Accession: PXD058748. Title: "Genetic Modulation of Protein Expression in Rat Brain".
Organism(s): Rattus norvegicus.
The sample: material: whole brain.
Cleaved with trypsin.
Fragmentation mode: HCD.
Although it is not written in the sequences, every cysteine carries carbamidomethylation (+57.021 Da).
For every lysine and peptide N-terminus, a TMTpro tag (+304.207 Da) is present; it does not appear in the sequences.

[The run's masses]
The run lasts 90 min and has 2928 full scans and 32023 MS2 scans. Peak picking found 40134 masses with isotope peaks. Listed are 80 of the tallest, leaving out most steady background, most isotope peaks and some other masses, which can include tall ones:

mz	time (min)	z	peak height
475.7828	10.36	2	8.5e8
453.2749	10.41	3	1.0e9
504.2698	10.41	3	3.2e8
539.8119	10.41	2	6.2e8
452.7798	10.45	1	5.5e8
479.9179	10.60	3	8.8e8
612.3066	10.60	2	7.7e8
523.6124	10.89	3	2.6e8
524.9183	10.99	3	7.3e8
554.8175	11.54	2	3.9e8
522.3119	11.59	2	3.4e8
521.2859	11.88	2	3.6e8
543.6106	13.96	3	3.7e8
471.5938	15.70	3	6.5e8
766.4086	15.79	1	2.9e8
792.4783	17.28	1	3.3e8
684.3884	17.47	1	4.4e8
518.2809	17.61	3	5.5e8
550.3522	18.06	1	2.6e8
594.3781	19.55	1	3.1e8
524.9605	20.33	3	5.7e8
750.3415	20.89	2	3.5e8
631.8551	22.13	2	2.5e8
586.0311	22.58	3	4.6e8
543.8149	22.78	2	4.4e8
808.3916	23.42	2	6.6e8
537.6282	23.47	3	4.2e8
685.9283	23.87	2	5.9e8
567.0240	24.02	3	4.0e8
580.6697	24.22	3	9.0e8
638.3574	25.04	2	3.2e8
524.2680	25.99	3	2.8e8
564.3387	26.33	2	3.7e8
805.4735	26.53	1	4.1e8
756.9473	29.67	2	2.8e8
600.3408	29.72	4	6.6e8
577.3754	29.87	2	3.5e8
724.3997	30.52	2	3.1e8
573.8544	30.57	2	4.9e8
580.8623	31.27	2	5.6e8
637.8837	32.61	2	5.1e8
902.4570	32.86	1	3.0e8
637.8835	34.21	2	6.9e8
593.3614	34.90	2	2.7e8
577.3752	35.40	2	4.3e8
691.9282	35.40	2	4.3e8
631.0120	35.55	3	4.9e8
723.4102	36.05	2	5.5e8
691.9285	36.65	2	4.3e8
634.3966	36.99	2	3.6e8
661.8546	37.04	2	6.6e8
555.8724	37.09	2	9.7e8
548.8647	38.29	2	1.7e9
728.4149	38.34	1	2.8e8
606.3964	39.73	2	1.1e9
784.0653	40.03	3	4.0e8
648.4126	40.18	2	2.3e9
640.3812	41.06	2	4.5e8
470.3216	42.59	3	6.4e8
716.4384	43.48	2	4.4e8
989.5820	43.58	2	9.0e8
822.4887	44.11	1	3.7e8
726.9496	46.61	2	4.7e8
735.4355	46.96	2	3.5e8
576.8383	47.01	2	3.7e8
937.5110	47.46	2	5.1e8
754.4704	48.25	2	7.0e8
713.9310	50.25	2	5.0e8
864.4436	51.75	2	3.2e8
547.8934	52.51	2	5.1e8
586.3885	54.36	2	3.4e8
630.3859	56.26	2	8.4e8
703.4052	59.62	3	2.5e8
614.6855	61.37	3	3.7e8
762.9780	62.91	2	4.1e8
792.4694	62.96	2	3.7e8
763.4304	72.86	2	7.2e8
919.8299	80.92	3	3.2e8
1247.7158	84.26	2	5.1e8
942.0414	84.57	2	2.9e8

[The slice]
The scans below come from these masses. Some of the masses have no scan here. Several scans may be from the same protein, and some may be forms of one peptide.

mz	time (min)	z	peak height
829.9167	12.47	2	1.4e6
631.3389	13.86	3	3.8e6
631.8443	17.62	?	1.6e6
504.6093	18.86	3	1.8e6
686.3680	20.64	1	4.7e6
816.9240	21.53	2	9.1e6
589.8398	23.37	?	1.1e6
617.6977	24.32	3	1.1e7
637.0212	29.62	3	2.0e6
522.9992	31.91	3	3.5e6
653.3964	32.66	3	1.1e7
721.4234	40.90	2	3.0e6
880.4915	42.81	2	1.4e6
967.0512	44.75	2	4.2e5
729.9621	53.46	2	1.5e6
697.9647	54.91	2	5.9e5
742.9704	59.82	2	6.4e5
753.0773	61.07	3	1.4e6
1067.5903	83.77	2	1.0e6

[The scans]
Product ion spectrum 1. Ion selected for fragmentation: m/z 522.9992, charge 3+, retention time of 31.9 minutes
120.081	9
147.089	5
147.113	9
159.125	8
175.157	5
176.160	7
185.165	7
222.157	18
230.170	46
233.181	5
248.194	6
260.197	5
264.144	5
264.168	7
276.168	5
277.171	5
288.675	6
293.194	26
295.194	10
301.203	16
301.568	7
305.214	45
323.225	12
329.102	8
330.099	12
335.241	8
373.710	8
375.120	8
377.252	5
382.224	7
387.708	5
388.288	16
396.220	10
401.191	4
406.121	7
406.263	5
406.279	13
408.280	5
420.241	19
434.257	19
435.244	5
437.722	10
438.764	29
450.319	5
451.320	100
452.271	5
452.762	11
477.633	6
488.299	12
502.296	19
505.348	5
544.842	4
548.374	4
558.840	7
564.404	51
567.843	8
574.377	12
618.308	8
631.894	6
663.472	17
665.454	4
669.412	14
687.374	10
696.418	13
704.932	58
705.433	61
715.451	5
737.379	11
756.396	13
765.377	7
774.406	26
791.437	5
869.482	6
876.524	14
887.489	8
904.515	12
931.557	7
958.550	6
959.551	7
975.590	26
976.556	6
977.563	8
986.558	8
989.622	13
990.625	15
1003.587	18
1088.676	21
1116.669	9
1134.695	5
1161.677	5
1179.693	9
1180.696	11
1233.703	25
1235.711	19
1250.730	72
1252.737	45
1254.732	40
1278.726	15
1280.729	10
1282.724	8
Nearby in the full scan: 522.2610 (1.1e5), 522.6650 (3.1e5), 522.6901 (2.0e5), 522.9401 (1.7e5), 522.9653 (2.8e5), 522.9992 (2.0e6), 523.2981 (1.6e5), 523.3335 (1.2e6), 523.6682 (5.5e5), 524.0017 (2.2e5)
Fragment matches: 451.320 y1 +K | 564.404 y2 +L | 663.472 y3 +V | 574.377 y8++ | 420.241 b1 +D | 288.675 b2++ +R | 791.437 b5 +AGS | 396.220 b5++ | 904.515 b6 +I | 452.762 b6++ | 1003.587 b7 +V | 502.296 b7++ | 1116.669 b8 +L | 558.840 b8++ | 687.374 b4-NH3 | 774.406 b5-NH3 | 387.708 b5-NH3++ | 887.489 b6-NH3 | 986.558 b7-NH3 | 876.524 a6 | 975.590 a7 | 1088.676 a8 | 305.214 intact tag
Likeliest peptide: DRAGSIVLK
P(correct): 98%
From: Actin-related protein 2/3 complex subunit 5 (Arpc5, Q4KLF8)

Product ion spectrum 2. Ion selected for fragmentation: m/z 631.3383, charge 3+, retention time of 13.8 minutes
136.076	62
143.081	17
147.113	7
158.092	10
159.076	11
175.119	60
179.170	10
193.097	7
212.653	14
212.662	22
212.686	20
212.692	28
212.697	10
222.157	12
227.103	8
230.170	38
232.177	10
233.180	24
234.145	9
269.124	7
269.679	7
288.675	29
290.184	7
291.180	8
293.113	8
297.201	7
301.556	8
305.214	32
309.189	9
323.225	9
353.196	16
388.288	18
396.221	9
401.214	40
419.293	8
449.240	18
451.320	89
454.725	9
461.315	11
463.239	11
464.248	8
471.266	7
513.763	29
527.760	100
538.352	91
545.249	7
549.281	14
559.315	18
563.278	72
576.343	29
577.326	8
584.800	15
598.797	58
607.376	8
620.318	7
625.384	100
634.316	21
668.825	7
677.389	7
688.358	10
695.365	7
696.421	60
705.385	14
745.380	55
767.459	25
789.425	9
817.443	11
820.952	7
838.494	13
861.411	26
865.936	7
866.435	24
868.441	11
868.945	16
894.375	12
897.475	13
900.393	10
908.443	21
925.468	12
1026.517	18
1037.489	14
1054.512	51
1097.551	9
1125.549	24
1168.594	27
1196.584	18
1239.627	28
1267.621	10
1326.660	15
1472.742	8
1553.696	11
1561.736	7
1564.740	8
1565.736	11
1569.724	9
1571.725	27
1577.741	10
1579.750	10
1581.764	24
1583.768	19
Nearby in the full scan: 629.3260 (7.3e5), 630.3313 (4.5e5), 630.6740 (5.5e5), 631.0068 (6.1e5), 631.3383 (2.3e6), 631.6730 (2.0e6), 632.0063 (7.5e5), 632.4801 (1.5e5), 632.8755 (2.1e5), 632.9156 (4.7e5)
Fragment matches: 451.320 y1 +K | 538.352 y2 +S | 269.679 y2++ | 625.384 y3 +S | 696.421 y4 +A | 767.459 y5 +A | 838.494 y6 +A | 461.315 b1 +R | 576.343 b2 +D | 288.675 b2++ | 705.385 b3 +E | 353.196 b3++ | 925.468 b5 +GY | 463.239 b5++ | 1054.512 b6 +E | 527.760 b6++ | 1125.549 b7 +A | 563.278 b7++ | 1196.584 b8 +A | 598.797 b8++ | 1267.621 b9 +A | 634.316 b9++ | 607.376 y3-H2O | 559.315 b2-NH3 | 688.358 b3-NH3 | 745.380 b4-NH3 | 908.443 b5-NH3 | 454.725 b5-NH3++ | 1037.489 b6-NH3 | 668.825 b10-H2O++ | 677.389 a3 | 897.475 a5 | 1026.517 a6 | 1097.551 a7 | 1168.594 a8 | 1239.627 a9 | 143.081 internal AA | 159.076 internal AS | 293.113 internal YE | 136.076 Y immonium | 305.214 intact tag
Likeliest peptide: RDEGYEAAASSK
P(correct): 99%
From: U4/U6.U5 tri-snRNP-associated protein 1 (Sart1, Q5XIW8)

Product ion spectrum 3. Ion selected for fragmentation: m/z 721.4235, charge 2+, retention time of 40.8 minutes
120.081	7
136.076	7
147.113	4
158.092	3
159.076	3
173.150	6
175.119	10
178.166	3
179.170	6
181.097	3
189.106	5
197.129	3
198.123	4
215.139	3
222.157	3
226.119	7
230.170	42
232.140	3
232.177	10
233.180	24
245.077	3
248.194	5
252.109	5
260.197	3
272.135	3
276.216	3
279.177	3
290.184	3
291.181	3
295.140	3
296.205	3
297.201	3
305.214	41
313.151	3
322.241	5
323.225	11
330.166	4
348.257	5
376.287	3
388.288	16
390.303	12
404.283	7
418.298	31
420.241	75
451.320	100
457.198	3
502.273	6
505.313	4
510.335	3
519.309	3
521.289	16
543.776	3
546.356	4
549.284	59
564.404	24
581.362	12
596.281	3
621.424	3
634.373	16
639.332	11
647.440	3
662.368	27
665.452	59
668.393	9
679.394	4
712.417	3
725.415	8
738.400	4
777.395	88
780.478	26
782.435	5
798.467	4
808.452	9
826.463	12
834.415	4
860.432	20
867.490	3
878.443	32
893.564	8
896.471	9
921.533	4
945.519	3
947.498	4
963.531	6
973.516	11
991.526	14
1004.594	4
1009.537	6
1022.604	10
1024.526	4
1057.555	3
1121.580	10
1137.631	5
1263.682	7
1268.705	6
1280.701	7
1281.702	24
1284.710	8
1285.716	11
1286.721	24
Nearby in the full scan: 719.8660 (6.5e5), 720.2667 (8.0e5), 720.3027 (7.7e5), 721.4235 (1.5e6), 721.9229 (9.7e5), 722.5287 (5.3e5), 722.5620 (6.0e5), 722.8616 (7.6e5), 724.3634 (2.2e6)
Fragment matches: 451.320 y1 +K | 564.404 y2 +L | 665.452 y3 +T | 780.478 y4 +D | 893.564 y5 +I | 1022.604 y6 +E | 420.241 b1 +D | 549.284 b2 +E | 662.368 b3 +I | 777.395 b4 +D | 878.443 b5 +T | 991.526 b6 +L | 647.440 y3-H2O | 1004.594 y6-H2O | 860.432 b5-H2O | 973.516 b6-H2O | 521.289 a2 | 634.373 a3 | 963.531 a6 | 712.417 precursor-H2O++ | 197.129 internal TL-H2O | 215.139 internal TL | 330.166 internal IDT | 305.214 intact tag
Likeliest peptide: DEIDTLK
P(correct): 85%
Next best: DELDTLK, probability 10%
These differ only by I and L, which have the same mass.
From: Protein phosphatase 1 regulatory subunit 21 (Ppp1r21, F1LYZ8)

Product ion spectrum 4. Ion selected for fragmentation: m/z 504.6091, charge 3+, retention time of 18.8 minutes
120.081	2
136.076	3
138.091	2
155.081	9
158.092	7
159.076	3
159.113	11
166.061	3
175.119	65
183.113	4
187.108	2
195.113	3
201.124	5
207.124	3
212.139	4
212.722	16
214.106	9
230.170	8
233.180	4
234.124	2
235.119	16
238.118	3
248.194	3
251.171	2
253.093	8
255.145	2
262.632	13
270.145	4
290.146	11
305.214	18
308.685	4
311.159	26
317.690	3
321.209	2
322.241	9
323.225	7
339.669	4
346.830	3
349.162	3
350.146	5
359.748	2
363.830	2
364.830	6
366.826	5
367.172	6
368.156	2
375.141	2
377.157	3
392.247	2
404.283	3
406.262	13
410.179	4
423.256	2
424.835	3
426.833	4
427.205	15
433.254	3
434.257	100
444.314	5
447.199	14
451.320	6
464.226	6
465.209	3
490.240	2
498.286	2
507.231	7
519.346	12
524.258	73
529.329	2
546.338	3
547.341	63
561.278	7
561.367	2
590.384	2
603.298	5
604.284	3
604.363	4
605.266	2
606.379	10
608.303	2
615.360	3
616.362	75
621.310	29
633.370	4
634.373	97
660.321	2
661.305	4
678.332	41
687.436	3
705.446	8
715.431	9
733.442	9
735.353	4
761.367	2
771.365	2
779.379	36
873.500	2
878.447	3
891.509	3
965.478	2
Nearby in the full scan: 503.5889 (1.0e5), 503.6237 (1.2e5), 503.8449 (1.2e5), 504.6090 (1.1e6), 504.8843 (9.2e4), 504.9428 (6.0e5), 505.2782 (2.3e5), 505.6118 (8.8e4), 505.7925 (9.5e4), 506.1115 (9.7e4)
Fragment matches: 175.119 y1 +R | 290.146 y2 +D | 427.205 y3 +H | 214.106 y3++ | 524.258 y4 +P | 262.632 y4++ | 621.310 y5 +P | 311.159 y5++ | 678.332 y6 +G | 339.669 y6++ | 779.379 y7 +T | 878.447 y8 +V | 965.478 y9 +S | 434.257 b1 +E | 547.341 b2 +I | 634.373 b3 +S | 733.442 b4 +V | 891.509 b6 +TG | 158.092 y1-NH3 | 410.179 y3-NH3 | 507.231 y4-NH3 | 603.298 y5-H2O | 604.284 y5-NH3 | 660.321 y6-H2O | 661.305 y6-NH3 | 761.367 y7-H2O | 529.329 b2-H2O | 616.362 b3-H2O | 715.431 b4-H2O | 873.500 b6-H2O | 406.262 a1 | 519.346 a2 | 606.379 a3 | 705.446 a4 | 155.081 internal GP | 159.076 internal TG | 159.113 internal SV-CO | 183.113 internal IS-H2O | 187.108 internal SV | 195.113 internal PP | 201.124 internal IS | 207.124 internal PH-CO | 235.119 internal PH | 253.093 internal HD | 350.146 internal PHD | 447.199 internal PPHD | 305.214 intact tag
Likeliest peptide: EISVTGPPHDR
P(correct): 99%
From: Interferon-induced, double-stranded RNA-activated protein kinase (Eif2ak2, Q63184)

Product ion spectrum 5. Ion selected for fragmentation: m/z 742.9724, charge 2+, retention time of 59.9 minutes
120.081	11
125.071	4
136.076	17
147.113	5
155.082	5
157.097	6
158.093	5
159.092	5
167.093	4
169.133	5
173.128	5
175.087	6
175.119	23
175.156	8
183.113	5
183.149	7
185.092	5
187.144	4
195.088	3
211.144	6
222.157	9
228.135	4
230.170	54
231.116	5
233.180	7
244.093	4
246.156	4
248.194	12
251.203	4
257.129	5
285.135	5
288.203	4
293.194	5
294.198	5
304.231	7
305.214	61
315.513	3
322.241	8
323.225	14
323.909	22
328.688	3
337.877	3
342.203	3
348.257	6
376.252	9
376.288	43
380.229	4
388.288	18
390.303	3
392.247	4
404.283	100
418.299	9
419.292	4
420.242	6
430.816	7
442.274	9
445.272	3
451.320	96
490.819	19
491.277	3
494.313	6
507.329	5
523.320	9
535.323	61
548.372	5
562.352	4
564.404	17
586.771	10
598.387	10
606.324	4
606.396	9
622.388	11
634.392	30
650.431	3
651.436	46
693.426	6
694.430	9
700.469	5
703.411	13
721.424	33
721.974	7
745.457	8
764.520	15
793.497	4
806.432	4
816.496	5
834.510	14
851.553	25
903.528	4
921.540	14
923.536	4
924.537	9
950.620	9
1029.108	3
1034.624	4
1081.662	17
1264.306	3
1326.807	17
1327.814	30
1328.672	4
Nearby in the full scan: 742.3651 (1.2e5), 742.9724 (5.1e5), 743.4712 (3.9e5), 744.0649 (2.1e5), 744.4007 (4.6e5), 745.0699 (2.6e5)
Fragment matches: 451.320 y1 +K | 564.404 y2 +L | 651.436 y3 +S | 764.520 y4 +I | 851.553 y5 +S | 950.620 y6 +V | 1081.662 y7 +M | 404.283 b1 +V | 535.323 b2 +M | 634.392 b3 +V | 721.424 b4 +S | 834.510 b5 +I | 921.540 b6 +S | 1034.624 b7 +L | 703.411 b4-H2O | 816.496 b5-H2O | 903.528 b6-H2O | 376.288 a1 | 507.329 a2 | 606.396 a3 | 693.426 a4 | 231.116 internal MV | 305.214 intact tag
Likeliest peptide: VMVSISLK
P(correct): 99%
From: Actin-related protein 2/3 complex subunit 2 (Arpc2, P85970)

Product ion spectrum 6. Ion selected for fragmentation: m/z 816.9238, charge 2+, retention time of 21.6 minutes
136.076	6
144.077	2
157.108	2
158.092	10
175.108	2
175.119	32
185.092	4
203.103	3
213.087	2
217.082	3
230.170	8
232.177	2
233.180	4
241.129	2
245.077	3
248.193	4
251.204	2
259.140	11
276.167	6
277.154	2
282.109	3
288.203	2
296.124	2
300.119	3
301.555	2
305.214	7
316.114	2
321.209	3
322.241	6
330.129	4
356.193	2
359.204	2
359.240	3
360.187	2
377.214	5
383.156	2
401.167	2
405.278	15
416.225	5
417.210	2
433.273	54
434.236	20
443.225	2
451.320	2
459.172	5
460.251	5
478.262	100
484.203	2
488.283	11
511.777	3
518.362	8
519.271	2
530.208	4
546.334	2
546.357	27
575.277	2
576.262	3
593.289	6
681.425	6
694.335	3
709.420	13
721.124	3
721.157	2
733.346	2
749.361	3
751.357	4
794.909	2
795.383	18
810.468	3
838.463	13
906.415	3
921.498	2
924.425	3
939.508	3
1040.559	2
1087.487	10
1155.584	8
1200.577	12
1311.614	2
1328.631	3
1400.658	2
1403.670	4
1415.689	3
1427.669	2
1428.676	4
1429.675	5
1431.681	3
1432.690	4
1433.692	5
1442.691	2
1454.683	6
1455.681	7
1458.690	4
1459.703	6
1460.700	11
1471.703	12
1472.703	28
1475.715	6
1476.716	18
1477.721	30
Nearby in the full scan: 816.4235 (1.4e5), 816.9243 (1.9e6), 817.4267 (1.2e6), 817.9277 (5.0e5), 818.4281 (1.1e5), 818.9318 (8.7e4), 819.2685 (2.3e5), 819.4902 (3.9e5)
Fragment matches: 175.119 y1 +R | 276.167 y2 +T | 377.214 y3 +T | 478.262 y4 +T | 593.289 y5 +D | 694.335 y6 +T | 795.383 y7 +T | 924.425 y8 +E | 1087.487 y9 +Y | 1200.577 y10 +L | 433.273 b1 +Q | 546.357 b2 +L | 709.420 b3 +Y | 838.463 b4 +E | 939.508 b5 +T | 1040.559 b6 +T | 1155.584 b7 +D | 157.108 y1-H2O | 158.092 y1-NH3 | 259.140 y2-NH3 | 359.204 y3-H2O | 360.187 y3-NH3 | 460.251 y4-H2O | 575.277 y5-H2O | 576.262 y5-NH3 | 906.415 y8-H2O | 921.498 b5-H2O | 405.278 a1 | 518.362 a2 | 681.425 a3 | 810.468 a4 | 175.108 internal TT-CO | 185.092 internal TT-H2O | 203.103 internal TT | 217.082 internal TD | 277.154 internal LY | 136.076 Y immonium | 305.214 intact tag
Likeliest peptide: QLYETTDTTTR
P(correct): 99%
From: Exportin 7 (Xpo7, F1LQM9)

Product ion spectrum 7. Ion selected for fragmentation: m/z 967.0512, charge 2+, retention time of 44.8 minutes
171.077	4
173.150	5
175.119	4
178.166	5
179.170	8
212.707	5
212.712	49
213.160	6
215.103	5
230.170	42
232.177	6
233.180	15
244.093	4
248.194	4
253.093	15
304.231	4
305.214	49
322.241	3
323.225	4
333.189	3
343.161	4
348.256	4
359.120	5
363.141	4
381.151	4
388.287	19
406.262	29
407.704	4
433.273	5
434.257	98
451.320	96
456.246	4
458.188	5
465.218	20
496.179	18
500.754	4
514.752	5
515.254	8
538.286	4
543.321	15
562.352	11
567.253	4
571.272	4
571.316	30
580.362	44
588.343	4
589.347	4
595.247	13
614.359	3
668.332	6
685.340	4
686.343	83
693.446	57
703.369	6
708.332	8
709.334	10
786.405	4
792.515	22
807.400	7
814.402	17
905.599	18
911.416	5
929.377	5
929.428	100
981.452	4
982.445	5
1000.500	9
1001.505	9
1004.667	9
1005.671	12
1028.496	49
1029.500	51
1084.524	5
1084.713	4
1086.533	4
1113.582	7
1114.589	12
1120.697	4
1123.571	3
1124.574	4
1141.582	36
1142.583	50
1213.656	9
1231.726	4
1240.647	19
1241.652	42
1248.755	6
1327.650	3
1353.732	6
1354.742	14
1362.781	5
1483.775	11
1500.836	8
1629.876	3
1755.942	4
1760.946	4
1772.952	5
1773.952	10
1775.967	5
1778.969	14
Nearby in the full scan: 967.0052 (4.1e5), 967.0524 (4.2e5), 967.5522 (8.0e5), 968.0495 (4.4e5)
Fragment matches: 451.320 y1 +K | 580.362 y2 +E | 693.446 y3 +L | 792.515 y4 +V | 905.599 y5 +L | 1004.667 y6 +V | 1362.781 y9 +DQD | 434.257 b1 +E | 571.316 b2 +H | 686.343 b3 +D | 814.402 b4 +Q | 929.428 b5 +D | 465.218 b5++ | 1028.496 b6 +V | 514.752 b6++ | 1141.582 b7 +L | 1240.647 b8 +V | 1353.732 b9 +L | 562.352 y2-H2O | 668.332 b3-H2O | 911.416 b5-H2O | 1123.571 b7-H2O | 406.262 a1 | 543.321 a2 | 786.405 a4 | 1000.500 a6 | 1113.582 a7 | 213.160 internal VL | 215.103 internal DV | 244.093 internal DQ | 253.093 internal HD | 343.161 internal QDV | 359.120 internal DQD | 381.151 internal HDQ | 456.246 internal QDVL | 458.188 internal DQDV | 496.179 internal HDQD | 305.214 intact tag | 1001.505 a6 M+1 | 1029.500 b6 M+1 | 1124.574 b7-H2O M+1 | 1142.583 b7 M+1
Likeliest peptide: EHDQDVLVLEK
P(correct): 99%
From: Rap guanine nucleotide exchange factor 4 (Rapgef4, D3KR63)

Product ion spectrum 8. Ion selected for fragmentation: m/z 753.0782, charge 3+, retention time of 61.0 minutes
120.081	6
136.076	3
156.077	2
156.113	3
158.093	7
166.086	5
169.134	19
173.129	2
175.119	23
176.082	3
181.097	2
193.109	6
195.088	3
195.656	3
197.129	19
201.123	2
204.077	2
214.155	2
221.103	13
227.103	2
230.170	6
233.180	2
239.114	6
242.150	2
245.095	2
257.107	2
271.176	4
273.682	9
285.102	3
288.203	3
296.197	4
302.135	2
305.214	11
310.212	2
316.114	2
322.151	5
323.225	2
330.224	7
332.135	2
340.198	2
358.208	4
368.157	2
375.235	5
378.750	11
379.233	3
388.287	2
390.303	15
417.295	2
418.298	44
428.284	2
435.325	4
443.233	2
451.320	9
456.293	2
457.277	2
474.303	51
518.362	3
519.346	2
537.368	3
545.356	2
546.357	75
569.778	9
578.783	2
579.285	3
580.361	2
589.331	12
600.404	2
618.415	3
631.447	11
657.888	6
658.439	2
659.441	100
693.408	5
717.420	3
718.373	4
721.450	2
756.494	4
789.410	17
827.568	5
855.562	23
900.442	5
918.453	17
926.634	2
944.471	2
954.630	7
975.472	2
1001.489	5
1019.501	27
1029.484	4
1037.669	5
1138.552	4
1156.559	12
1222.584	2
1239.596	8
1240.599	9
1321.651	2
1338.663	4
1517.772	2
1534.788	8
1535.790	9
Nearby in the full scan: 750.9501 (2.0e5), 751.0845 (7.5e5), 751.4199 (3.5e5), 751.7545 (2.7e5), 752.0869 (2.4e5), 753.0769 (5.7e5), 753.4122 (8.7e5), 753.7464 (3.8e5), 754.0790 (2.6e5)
Fragment matches: 175.119 y1 +R | 288.203 y2 +L | 375.235 y3 +S | 474.303 y4 +V | 589.331 y5 +D | 718.373 y6 +E | 789.410 y7 +A | 918.453 y8 +E | 1019.501 y9 +T | 1156.559 y10 +H | 578.783 y10++ | 418.298 b1 +I | 546.357 b2 +Q | 659.441 b3 +L | 756.494 b4 +P | 855.562 b5 +V | 954.630 b6 +V | 158.093 y1-NH3 | 271.176 y2-NH3 | 358.208 y3-NH3 | 456.293 y4-H2O | 457.277 y4-NH3 | 900.442 y8-H2O | 1001.489 y9-H2O | 1138.552 y10-H2O | 569.778 y10-H2O++ | 1239.596 y11-CH4SO | 1338.663 y12-CH4SO | 1534.788 y14-CH4SO | 1037.669 b7-CH4SO | 390.303 a1 | 518.362 a2 | 631.447 a3 | 827.568 a5 | 926.634 a6 | 169.134 internal PV-CO | 173.129 internal SL-CO | 197.129 internal PV | 201.123 internal SL | 214.155 internal QL-CO | 221.103 internal HT-H2O | 239.114 internal HT | 242.150 internal QL | 257.107 internal M(+15.99)H-CO | 285.102 internal M(+15.99)H | 296.197 internal PVV | 302.135 internal TEA | 310.212 internal LPV | 316.114 internal AED | 368.157 internal HTE | 443.233 internal PVVM(+15.99) | 305.214 intact tag | 1240.599 y11-CH4SO M+1 | 1535.790 y14-CH4SO M+1
Likeliest peptide: IQLPVVM(+15.99)HTEAEDVSLR
P(correct): 99%
From: Neurexin-1 (Nrxn1, Q63372)

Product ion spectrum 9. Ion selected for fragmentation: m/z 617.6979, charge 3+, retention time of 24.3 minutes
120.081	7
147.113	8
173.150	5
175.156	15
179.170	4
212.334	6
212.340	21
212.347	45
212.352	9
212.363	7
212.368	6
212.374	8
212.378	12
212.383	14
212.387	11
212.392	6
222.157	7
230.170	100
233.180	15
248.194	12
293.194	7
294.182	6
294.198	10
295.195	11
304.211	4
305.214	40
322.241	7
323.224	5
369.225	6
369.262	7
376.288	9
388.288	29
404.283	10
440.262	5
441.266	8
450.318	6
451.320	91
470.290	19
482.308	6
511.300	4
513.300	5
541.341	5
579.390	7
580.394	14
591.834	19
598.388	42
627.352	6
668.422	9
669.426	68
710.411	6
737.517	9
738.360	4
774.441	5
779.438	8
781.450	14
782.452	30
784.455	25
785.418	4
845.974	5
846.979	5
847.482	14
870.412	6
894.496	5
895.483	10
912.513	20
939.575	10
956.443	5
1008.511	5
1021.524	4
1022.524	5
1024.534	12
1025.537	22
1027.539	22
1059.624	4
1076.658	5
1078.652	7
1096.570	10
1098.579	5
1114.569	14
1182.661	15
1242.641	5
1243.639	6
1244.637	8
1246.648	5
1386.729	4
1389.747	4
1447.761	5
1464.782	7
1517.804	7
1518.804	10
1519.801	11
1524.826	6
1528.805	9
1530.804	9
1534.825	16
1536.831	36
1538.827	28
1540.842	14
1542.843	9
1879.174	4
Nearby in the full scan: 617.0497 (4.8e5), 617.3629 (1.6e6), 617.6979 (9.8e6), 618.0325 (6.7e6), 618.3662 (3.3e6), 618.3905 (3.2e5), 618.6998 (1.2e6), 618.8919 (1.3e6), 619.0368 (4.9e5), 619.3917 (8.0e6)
Fragment matches: 451.320 y1 +K | 598.388 y2 +F | 669.426 y3 +A | 784.455 y4 +D | 912.513 y5 +Q | 1027.539 y6 +D | 1114.569 y7 +S | 737.517 b1 +K | 369.262 b1++ | 939.575 b3 +SD | 470.290 b3++ | 1182.661 b5 +QD | 591.834 b5++ | 627.352 b6++ +A | 894.496 y5-H2O | 895.483 y5-NH3 | 120.081 F immonium | 305.214 intact tag
Likeliest peptide: KSDQDAFK
P(correct): 99%
From: Solute carrier family 12 member 2 (Slc12a2, E9PTX9)

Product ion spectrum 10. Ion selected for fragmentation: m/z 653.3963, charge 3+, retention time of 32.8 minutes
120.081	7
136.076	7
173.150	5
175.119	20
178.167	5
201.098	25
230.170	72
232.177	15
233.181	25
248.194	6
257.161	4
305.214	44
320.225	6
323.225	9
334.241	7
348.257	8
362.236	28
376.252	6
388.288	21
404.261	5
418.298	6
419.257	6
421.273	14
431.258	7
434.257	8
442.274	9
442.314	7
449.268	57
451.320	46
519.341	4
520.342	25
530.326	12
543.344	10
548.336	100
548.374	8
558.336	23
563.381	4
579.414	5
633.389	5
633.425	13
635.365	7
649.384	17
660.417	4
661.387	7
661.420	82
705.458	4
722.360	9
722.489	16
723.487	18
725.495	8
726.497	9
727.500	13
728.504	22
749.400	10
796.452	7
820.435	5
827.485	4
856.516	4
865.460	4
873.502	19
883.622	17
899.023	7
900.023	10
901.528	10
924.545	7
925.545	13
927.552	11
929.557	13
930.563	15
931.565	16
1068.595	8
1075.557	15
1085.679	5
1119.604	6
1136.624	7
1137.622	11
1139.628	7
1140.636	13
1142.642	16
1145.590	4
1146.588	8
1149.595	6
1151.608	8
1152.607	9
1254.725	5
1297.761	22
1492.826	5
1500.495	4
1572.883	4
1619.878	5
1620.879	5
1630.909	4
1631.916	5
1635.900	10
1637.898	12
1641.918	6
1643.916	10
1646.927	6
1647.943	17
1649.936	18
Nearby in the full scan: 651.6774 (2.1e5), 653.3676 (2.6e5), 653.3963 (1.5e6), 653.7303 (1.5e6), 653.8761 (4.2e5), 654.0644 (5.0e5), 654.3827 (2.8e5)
Fragment matches: 451.320 y1 +K | 883.622 y2 +K | 442.314 y2++ | 1085.679 y4 +SD | 543.344 y4++ | 1297.761 y6 +PD | 649.384 y6++ | 362.236 b1 +G | 449.268 b2 +S | 548.336 b3 +V | 661.420 b4 +L | 873.502 b6 +PD | 1075.557 b8 +SD | 431.258 b2-H2O | 530.326 b3-H2O | 334.241 a1 | 421.273 a2 | 520.342 a3 | 633.425 a4 | 635.365 internal SDK | 305.214 intact tag
Likeliest peptide: GSVLPDSDKK
P(correct): 99%
From: Sterol carrier protein 2 (Scp2, P11915)

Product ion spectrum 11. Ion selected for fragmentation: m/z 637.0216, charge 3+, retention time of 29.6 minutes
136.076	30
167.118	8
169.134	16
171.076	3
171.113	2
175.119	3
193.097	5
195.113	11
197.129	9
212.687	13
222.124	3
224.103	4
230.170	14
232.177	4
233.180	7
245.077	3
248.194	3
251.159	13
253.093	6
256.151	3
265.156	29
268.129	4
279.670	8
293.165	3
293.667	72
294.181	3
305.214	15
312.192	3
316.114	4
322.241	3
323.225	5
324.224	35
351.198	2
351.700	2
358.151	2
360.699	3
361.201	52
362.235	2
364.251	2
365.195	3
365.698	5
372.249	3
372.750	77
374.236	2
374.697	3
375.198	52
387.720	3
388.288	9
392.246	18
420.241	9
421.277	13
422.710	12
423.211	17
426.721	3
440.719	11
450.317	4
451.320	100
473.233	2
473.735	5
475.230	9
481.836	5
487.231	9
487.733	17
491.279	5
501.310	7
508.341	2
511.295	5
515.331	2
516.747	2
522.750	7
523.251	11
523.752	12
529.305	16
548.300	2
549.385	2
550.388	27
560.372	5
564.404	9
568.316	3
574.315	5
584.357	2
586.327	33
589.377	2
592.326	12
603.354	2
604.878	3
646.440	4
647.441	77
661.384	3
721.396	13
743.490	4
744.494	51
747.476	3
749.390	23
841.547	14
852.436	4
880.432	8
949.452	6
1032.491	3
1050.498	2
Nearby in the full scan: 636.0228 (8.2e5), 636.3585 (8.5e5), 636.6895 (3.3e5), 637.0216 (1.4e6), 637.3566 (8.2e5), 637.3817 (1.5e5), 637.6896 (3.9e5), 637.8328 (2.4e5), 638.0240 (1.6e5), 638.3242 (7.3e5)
Fragment matches: 451.320 y1 +K | 550.388 y2 +V | 647.441 y3 +P | 324.224 y3++ | 744.494 y4 +P | 372.750 y4++ | 841.547 y5 +P | 421.277 y5++ | 392.246 b1 +S | 529.305 b2 +H | 265.156 b2++ | 586.327 b3 +G | 293.667 b3++ | 749.390 b4 +Y | 375.198 b4++ | 880.432 b5 +M | 440.719 b5++ | 511.295 b2-H2O | 256.151 b2-H2O++ | 568.316 b3-H2O | 949.452 b6-H2O | 475.230 b6-H2O++ | 1050.498 b7-H2O | 364.251 a1 | 501.310 a2 | 721.396 a4 | 852.436 a5 | 167.118 internal PP-CO | 169.134 internal PV-CO | 195.113 internal PP | 197.129 internal PV | 294.181 internal PPV | 358.151 internal HGY | 136.076 Y immonium | 305.214 intact tag
Likeliest peptide: SHGYMSTPPPVK
P(correct): 99%
From: Protein FAM210A (Fam210a, Q5XIJ4)

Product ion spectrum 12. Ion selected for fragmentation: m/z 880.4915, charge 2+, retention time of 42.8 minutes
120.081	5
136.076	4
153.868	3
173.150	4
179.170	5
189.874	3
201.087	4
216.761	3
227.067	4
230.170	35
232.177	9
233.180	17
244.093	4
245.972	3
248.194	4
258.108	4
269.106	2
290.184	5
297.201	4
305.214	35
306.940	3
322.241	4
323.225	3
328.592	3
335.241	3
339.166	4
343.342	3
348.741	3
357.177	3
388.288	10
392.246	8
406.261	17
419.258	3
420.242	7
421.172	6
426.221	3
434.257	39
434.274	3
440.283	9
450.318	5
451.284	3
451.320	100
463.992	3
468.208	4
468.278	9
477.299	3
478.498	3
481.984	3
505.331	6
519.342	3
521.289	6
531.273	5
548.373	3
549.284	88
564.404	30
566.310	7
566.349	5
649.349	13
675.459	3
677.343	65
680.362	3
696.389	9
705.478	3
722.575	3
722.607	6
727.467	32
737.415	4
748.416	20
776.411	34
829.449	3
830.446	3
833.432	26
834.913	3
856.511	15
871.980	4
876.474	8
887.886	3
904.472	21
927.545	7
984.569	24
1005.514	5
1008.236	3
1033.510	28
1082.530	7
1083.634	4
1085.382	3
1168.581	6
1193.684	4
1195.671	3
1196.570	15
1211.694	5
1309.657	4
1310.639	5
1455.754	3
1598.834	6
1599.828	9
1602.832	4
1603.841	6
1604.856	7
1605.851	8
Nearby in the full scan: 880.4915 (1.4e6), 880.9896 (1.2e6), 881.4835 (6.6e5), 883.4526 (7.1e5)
Fragment matches: 451.320 y1 +K | 564.404 y2 +L | 727.467 y3 +Y | 856.511 y4 +E | 927.545 y5 +A | 984.569 y6 +G | 1083.634 y7 +V | 1211.694 y8 +Q | 434.257 b1 +E | 549.284 b2 +D | 677.343 b3 +Q | 776.411 b4 +V | 833.432 b5 +G | 904.472 b6 +A | 1033.510 b7 +E | 1196.570 b8 +Y | 1309.657 b9 +L | 1193.684 y8-H2O | 531.273 b2-H2O | 406.261 a1 | 521.289 a2 | 649.349 a3 | 748.416 a4 | 876.474 a6 | 1005.514 a7 | 1168.581 a8 | 871.980 precursor-NH3++ | 201.087 internal AE | 244.093 internal DQ | 258.108 internal GAE | 357.177 internal VGAE | 421.172 internal GAEY | 136.076 Y immonium | 305.214 intact tag
Likeliest peptide: EDQVGAEYLK
P(correct): 99%
From: Unk zinc finger (Unk, D3ZV40)

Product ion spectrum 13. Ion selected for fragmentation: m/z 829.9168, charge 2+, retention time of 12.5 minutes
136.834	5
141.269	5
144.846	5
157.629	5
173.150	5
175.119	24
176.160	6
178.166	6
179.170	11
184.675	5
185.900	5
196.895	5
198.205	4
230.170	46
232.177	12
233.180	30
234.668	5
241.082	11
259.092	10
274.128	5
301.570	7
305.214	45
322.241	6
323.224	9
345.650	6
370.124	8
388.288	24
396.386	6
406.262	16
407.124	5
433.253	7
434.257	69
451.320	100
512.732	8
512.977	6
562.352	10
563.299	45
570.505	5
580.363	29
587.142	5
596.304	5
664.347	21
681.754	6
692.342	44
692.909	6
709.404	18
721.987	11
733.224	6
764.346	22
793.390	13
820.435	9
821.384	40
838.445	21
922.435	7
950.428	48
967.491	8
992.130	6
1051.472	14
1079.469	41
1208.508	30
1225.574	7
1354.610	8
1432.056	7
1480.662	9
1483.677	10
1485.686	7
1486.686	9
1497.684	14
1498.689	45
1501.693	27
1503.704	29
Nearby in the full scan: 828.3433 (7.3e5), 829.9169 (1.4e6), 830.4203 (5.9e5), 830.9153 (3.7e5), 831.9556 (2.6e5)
Fragment matches: 451.320 y1 +K | 580.363 y2 +E | 709.404 y3 +E | 838.445 y4 +E | 967.491 y5 +E | 1225.574 y7 +EE | 434.257 b1 +E | 563.299 b2 +E | 692.342 b3 +E | 821.384 b4 +E | 950.428 b5 +E | 1079.469 b6 +E | 1208.508 b7 +E | 562.352 y2-H2O | 820.435 y4-H2O | 406.262 a1 | 664.347 a3 | 793.390 a4 | 922.435 a5 | 1051.472 a6 | 241.082 internal EE-H2O | 259.092 internal EE | 305.214 intact tag
Likeliest peptide: EEEEEEEK
P(correct): 99%
From: 6-phosphogluconate dehydrogenase, decarboxylating (Q7TP11) (or a close relative)

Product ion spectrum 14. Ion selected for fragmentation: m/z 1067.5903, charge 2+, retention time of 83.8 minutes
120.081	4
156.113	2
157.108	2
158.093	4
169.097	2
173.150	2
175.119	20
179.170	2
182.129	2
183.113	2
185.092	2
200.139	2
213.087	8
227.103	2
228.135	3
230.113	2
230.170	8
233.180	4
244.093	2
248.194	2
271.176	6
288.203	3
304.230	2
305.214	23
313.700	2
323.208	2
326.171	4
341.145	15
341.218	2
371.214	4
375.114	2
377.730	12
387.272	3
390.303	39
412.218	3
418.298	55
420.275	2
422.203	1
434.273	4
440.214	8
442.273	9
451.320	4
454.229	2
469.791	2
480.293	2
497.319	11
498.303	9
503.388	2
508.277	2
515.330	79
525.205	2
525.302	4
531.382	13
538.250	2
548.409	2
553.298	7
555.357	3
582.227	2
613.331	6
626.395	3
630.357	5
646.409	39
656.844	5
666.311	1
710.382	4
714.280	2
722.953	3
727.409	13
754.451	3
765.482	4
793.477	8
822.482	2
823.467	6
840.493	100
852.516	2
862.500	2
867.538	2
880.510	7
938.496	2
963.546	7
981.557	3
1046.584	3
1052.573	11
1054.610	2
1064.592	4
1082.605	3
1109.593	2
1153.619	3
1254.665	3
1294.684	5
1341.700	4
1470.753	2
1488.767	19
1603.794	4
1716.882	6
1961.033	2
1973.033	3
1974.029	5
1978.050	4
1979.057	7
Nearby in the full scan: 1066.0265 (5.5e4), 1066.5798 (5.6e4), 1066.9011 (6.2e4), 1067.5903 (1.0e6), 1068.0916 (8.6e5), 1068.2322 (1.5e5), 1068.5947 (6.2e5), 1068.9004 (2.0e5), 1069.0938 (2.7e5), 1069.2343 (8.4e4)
Fragment matches: 175.119 y1 +R | 288.203 y2 +L | 387.272 y3 +V | 515.330 y4 +Q | 630.357 y5 +D | 727.409 y6 +P | 840.493 y7 +L | 1052.573 y9 +PD | 1153.619 y10 +T | 1254.665 y11 +T | 1341.700 y12 +S | 1488.767 y13 +F | 1603.794 y14 +D | 1716.882 y15 +L | 418.298 b1 +I | 531.382 b2 +L | 646.409 b3 +D | 793.477 b4 +F | 880.510 b5 +S | 981.557 b6 +T | 1082.605 b7 +T | 1294.684 b9 +PD | 157.108 y1-H2O | 158.093 y1-NH3 | 271.176 y2-NH3 | 497.319 y4-H2O | 498.303 y4-NH3 | 613.331 y5-NH3 | 710.382 y6-NH3 | 822.482 y7-H2O | 823.467 y7-NH3 | 938.496 y8-NH3 | 1470.753 y13-H2O | 862.500 b5-H2O | 963.546 b6-H2O | 1064.592 b7-H2O | 390.303 a1 | 503.388 a2 | 765.482 a4 | 852.516 a5 | 1054.610 a7 | 185.092 internal PD-CO | 200.139 internal QV-CO | 213.087 internal PD | 228.135 internal QV | 244.093 internal DQ | 326.171 internal PDL | 341.145 internal PDQ | 341.218 internal QVL | 440.214 internal PDQV | 454.229 internal LPDQ | 538.250 internal PDLPD | 553.298 internal PDQVL | 666.311 internal PDLPDQ | 120.081 F immonium | 305.214 intact tag
Likeliest peptide: ILDFSTTPDLPDQVLR
P(correct): 99%
From: Rap guanine nucleotide exchange factor 2 (Rapgef2, F1M386)

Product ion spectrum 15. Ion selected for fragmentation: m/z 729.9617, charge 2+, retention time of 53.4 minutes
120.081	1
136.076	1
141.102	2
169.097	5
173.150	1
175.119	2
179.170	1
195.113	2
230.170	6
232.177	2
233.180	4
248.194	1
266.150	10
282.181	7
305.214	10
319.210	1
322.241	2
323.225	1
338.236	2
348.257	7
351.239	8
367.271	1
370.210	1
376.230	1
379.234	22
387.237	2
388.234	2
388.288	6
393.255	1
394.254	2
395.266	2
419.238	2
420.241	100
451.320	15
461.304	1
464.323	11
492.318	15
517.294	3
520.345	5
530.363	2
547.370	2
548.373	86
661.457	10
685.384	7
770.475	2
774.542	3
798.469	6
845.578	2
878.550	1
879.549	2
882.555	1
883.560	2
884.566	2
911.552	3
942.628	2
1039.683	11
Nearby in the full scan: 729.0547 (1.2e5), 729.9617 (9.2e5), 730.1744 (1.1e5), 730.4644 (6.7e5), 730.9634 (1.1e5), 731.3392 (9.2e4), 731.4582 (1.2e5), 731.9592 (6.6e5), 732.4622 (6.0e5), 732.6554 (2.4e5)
Fragment matches: 451.320 y1 +K | 548.373 y2 +P | 661.457 y3 +L | 774.542 y4 +L | 845.578 y5 +A | 942.628 y6 +P | 1039.683 y7 +P | 520.345 y7++ | 420.241 b1 +D | 517.294 b2 +P | 685.384 b4 +PA | 798.469 b5 +L | 911.552 b6 +L | 530.363 y2-H2O | 770.475 a5 | 883.560 a6 | 141.102 internal PA-CO | 169.097 internal PA | 195.113 internal PP | 266.150 internal PPA | 282.181 internal PAL | 379.234 internal PPAL | 395.266 internal PALL | 492.318 internal PPALL | 305.214 intact tag
Likeliest peptide: DPPALLPK
P(correct): 99%
From: Multiple epidermal growth factor-like domains protein 10 (Megf10, F1MAP4)

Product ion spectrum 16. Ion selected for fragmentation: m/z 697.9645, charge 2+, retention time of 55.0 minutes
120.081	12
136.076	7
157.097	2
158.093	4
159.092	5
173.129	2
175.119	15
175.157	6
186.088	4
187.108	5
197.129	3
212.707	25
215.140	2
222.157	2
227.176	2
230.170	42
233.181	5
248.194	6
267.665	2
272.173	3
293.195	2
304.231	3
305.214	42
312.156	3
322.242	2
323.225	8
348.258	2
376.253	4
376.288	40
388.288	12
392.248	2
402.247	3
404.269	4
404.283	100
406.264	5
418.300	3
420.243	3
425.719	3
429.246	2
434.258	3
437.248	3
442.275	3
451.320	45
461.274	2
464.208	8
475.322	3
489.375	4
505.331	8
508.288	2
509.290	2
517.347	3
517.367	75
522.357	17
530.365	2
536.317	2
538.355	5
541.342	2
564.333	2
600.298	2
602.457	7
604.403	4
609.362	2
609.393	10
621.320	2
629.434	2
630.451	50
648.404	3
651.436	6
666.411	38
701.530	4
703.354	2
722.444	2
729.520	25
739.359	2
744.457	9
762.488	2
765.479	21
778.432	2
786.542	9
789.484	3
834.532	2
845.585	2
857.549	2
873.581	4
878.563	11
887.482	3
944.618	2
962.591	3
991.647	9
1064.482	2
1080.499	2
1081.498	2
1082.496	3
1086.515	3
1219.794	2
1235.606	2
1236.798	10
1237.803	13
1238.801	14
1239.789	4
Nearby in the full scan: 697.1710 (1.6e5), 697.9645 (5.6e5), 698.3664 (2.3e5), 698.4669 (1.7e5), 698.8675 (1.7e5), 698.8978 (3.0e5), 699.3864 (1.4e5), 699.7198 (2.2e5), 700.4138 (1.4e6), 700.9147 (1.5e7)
Fragment matches: 451.320 y1 +K | 522.357 y2 +A | 609.393 y3 +S | 666.411 y4 +G | 765.479 y5 +V | 878.563 y6 +L | 991.647 y7 +L | 404.283 b1 +V | 517.367 b2 +L | 630.451 b3 +L | 729.520 b4 +V | 786.542 b5 +G | 873.581 b6 +S | 944.618 b7 +A | 505.331 y2-NH3 | 648.404 y4-H2O | 376.288 a1 | 489.375 a2 | 602.457 a3 | 157.097 internal VG | 227.176 internal LL | 305.214 intact tag
Likeliest peptide: VLLVGSAK
P(correct): 99%
From: tryptophan--tRNA ligase (Wars2, F1M8H2)

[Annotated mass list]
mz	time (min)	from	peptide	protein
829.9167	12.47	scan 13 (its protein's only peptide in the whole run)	EEEEEEEK	6-phosphogluconate dehydrogenase, decarboxylating (Q7TP11) (or a close relative) (rests on one peptide)
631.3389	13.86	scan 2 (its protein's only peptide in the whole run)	RDEGYEAAASSK	Sart1 (rests on one peptide)
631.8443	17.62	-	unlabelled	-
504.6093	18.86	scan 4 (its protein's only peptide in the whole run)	EISVTGPPHDR	Eif2ak2 (rests on one peptide)
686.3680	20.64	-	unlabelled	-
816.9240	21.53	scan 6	QLYETTDTTTR	Xpo7
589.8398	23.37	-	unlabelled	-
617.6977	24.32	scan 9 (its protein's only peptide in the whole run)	KSDQDAFK	Slc12a2 (rests on one peptide)
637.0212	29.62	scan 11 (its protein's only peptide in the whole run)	SHGYMSTPPPVK	Fam210a (rests on one peptide)
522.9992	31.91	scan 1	DRAGSIVLK	Arpc5
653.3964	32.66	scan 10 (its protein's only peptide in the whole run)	GSVLPDSDKK	Scp2 (rests on one peptide)
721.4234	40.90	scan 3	DEIDTLK	Ppp1r21
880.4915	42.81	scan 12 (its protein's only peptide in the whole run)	EDQVGAEYLK	Unk (rests on one peptide)
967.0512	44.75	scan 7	EHDQDVLVLEK	Rapgef4
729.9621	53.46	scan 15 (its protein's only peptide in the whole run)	DPPALLPK	Megf10 (rests on one peptide)
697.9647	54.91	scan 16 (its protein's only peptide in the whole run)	VLLVGSAK	Wars2 (rests on one peptide)
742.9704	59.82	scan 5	VMVSISLK	Arpc2
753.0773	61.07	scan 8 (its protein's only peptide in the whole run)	IQLPVVM(+15.99)HTEAEDVSLR	Nrxn1 (rests on one peptide)
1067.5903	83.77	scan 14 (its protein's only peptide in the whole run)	ILDFSTTPDLPDQVLR	Rapgef2 (rests on one peptide)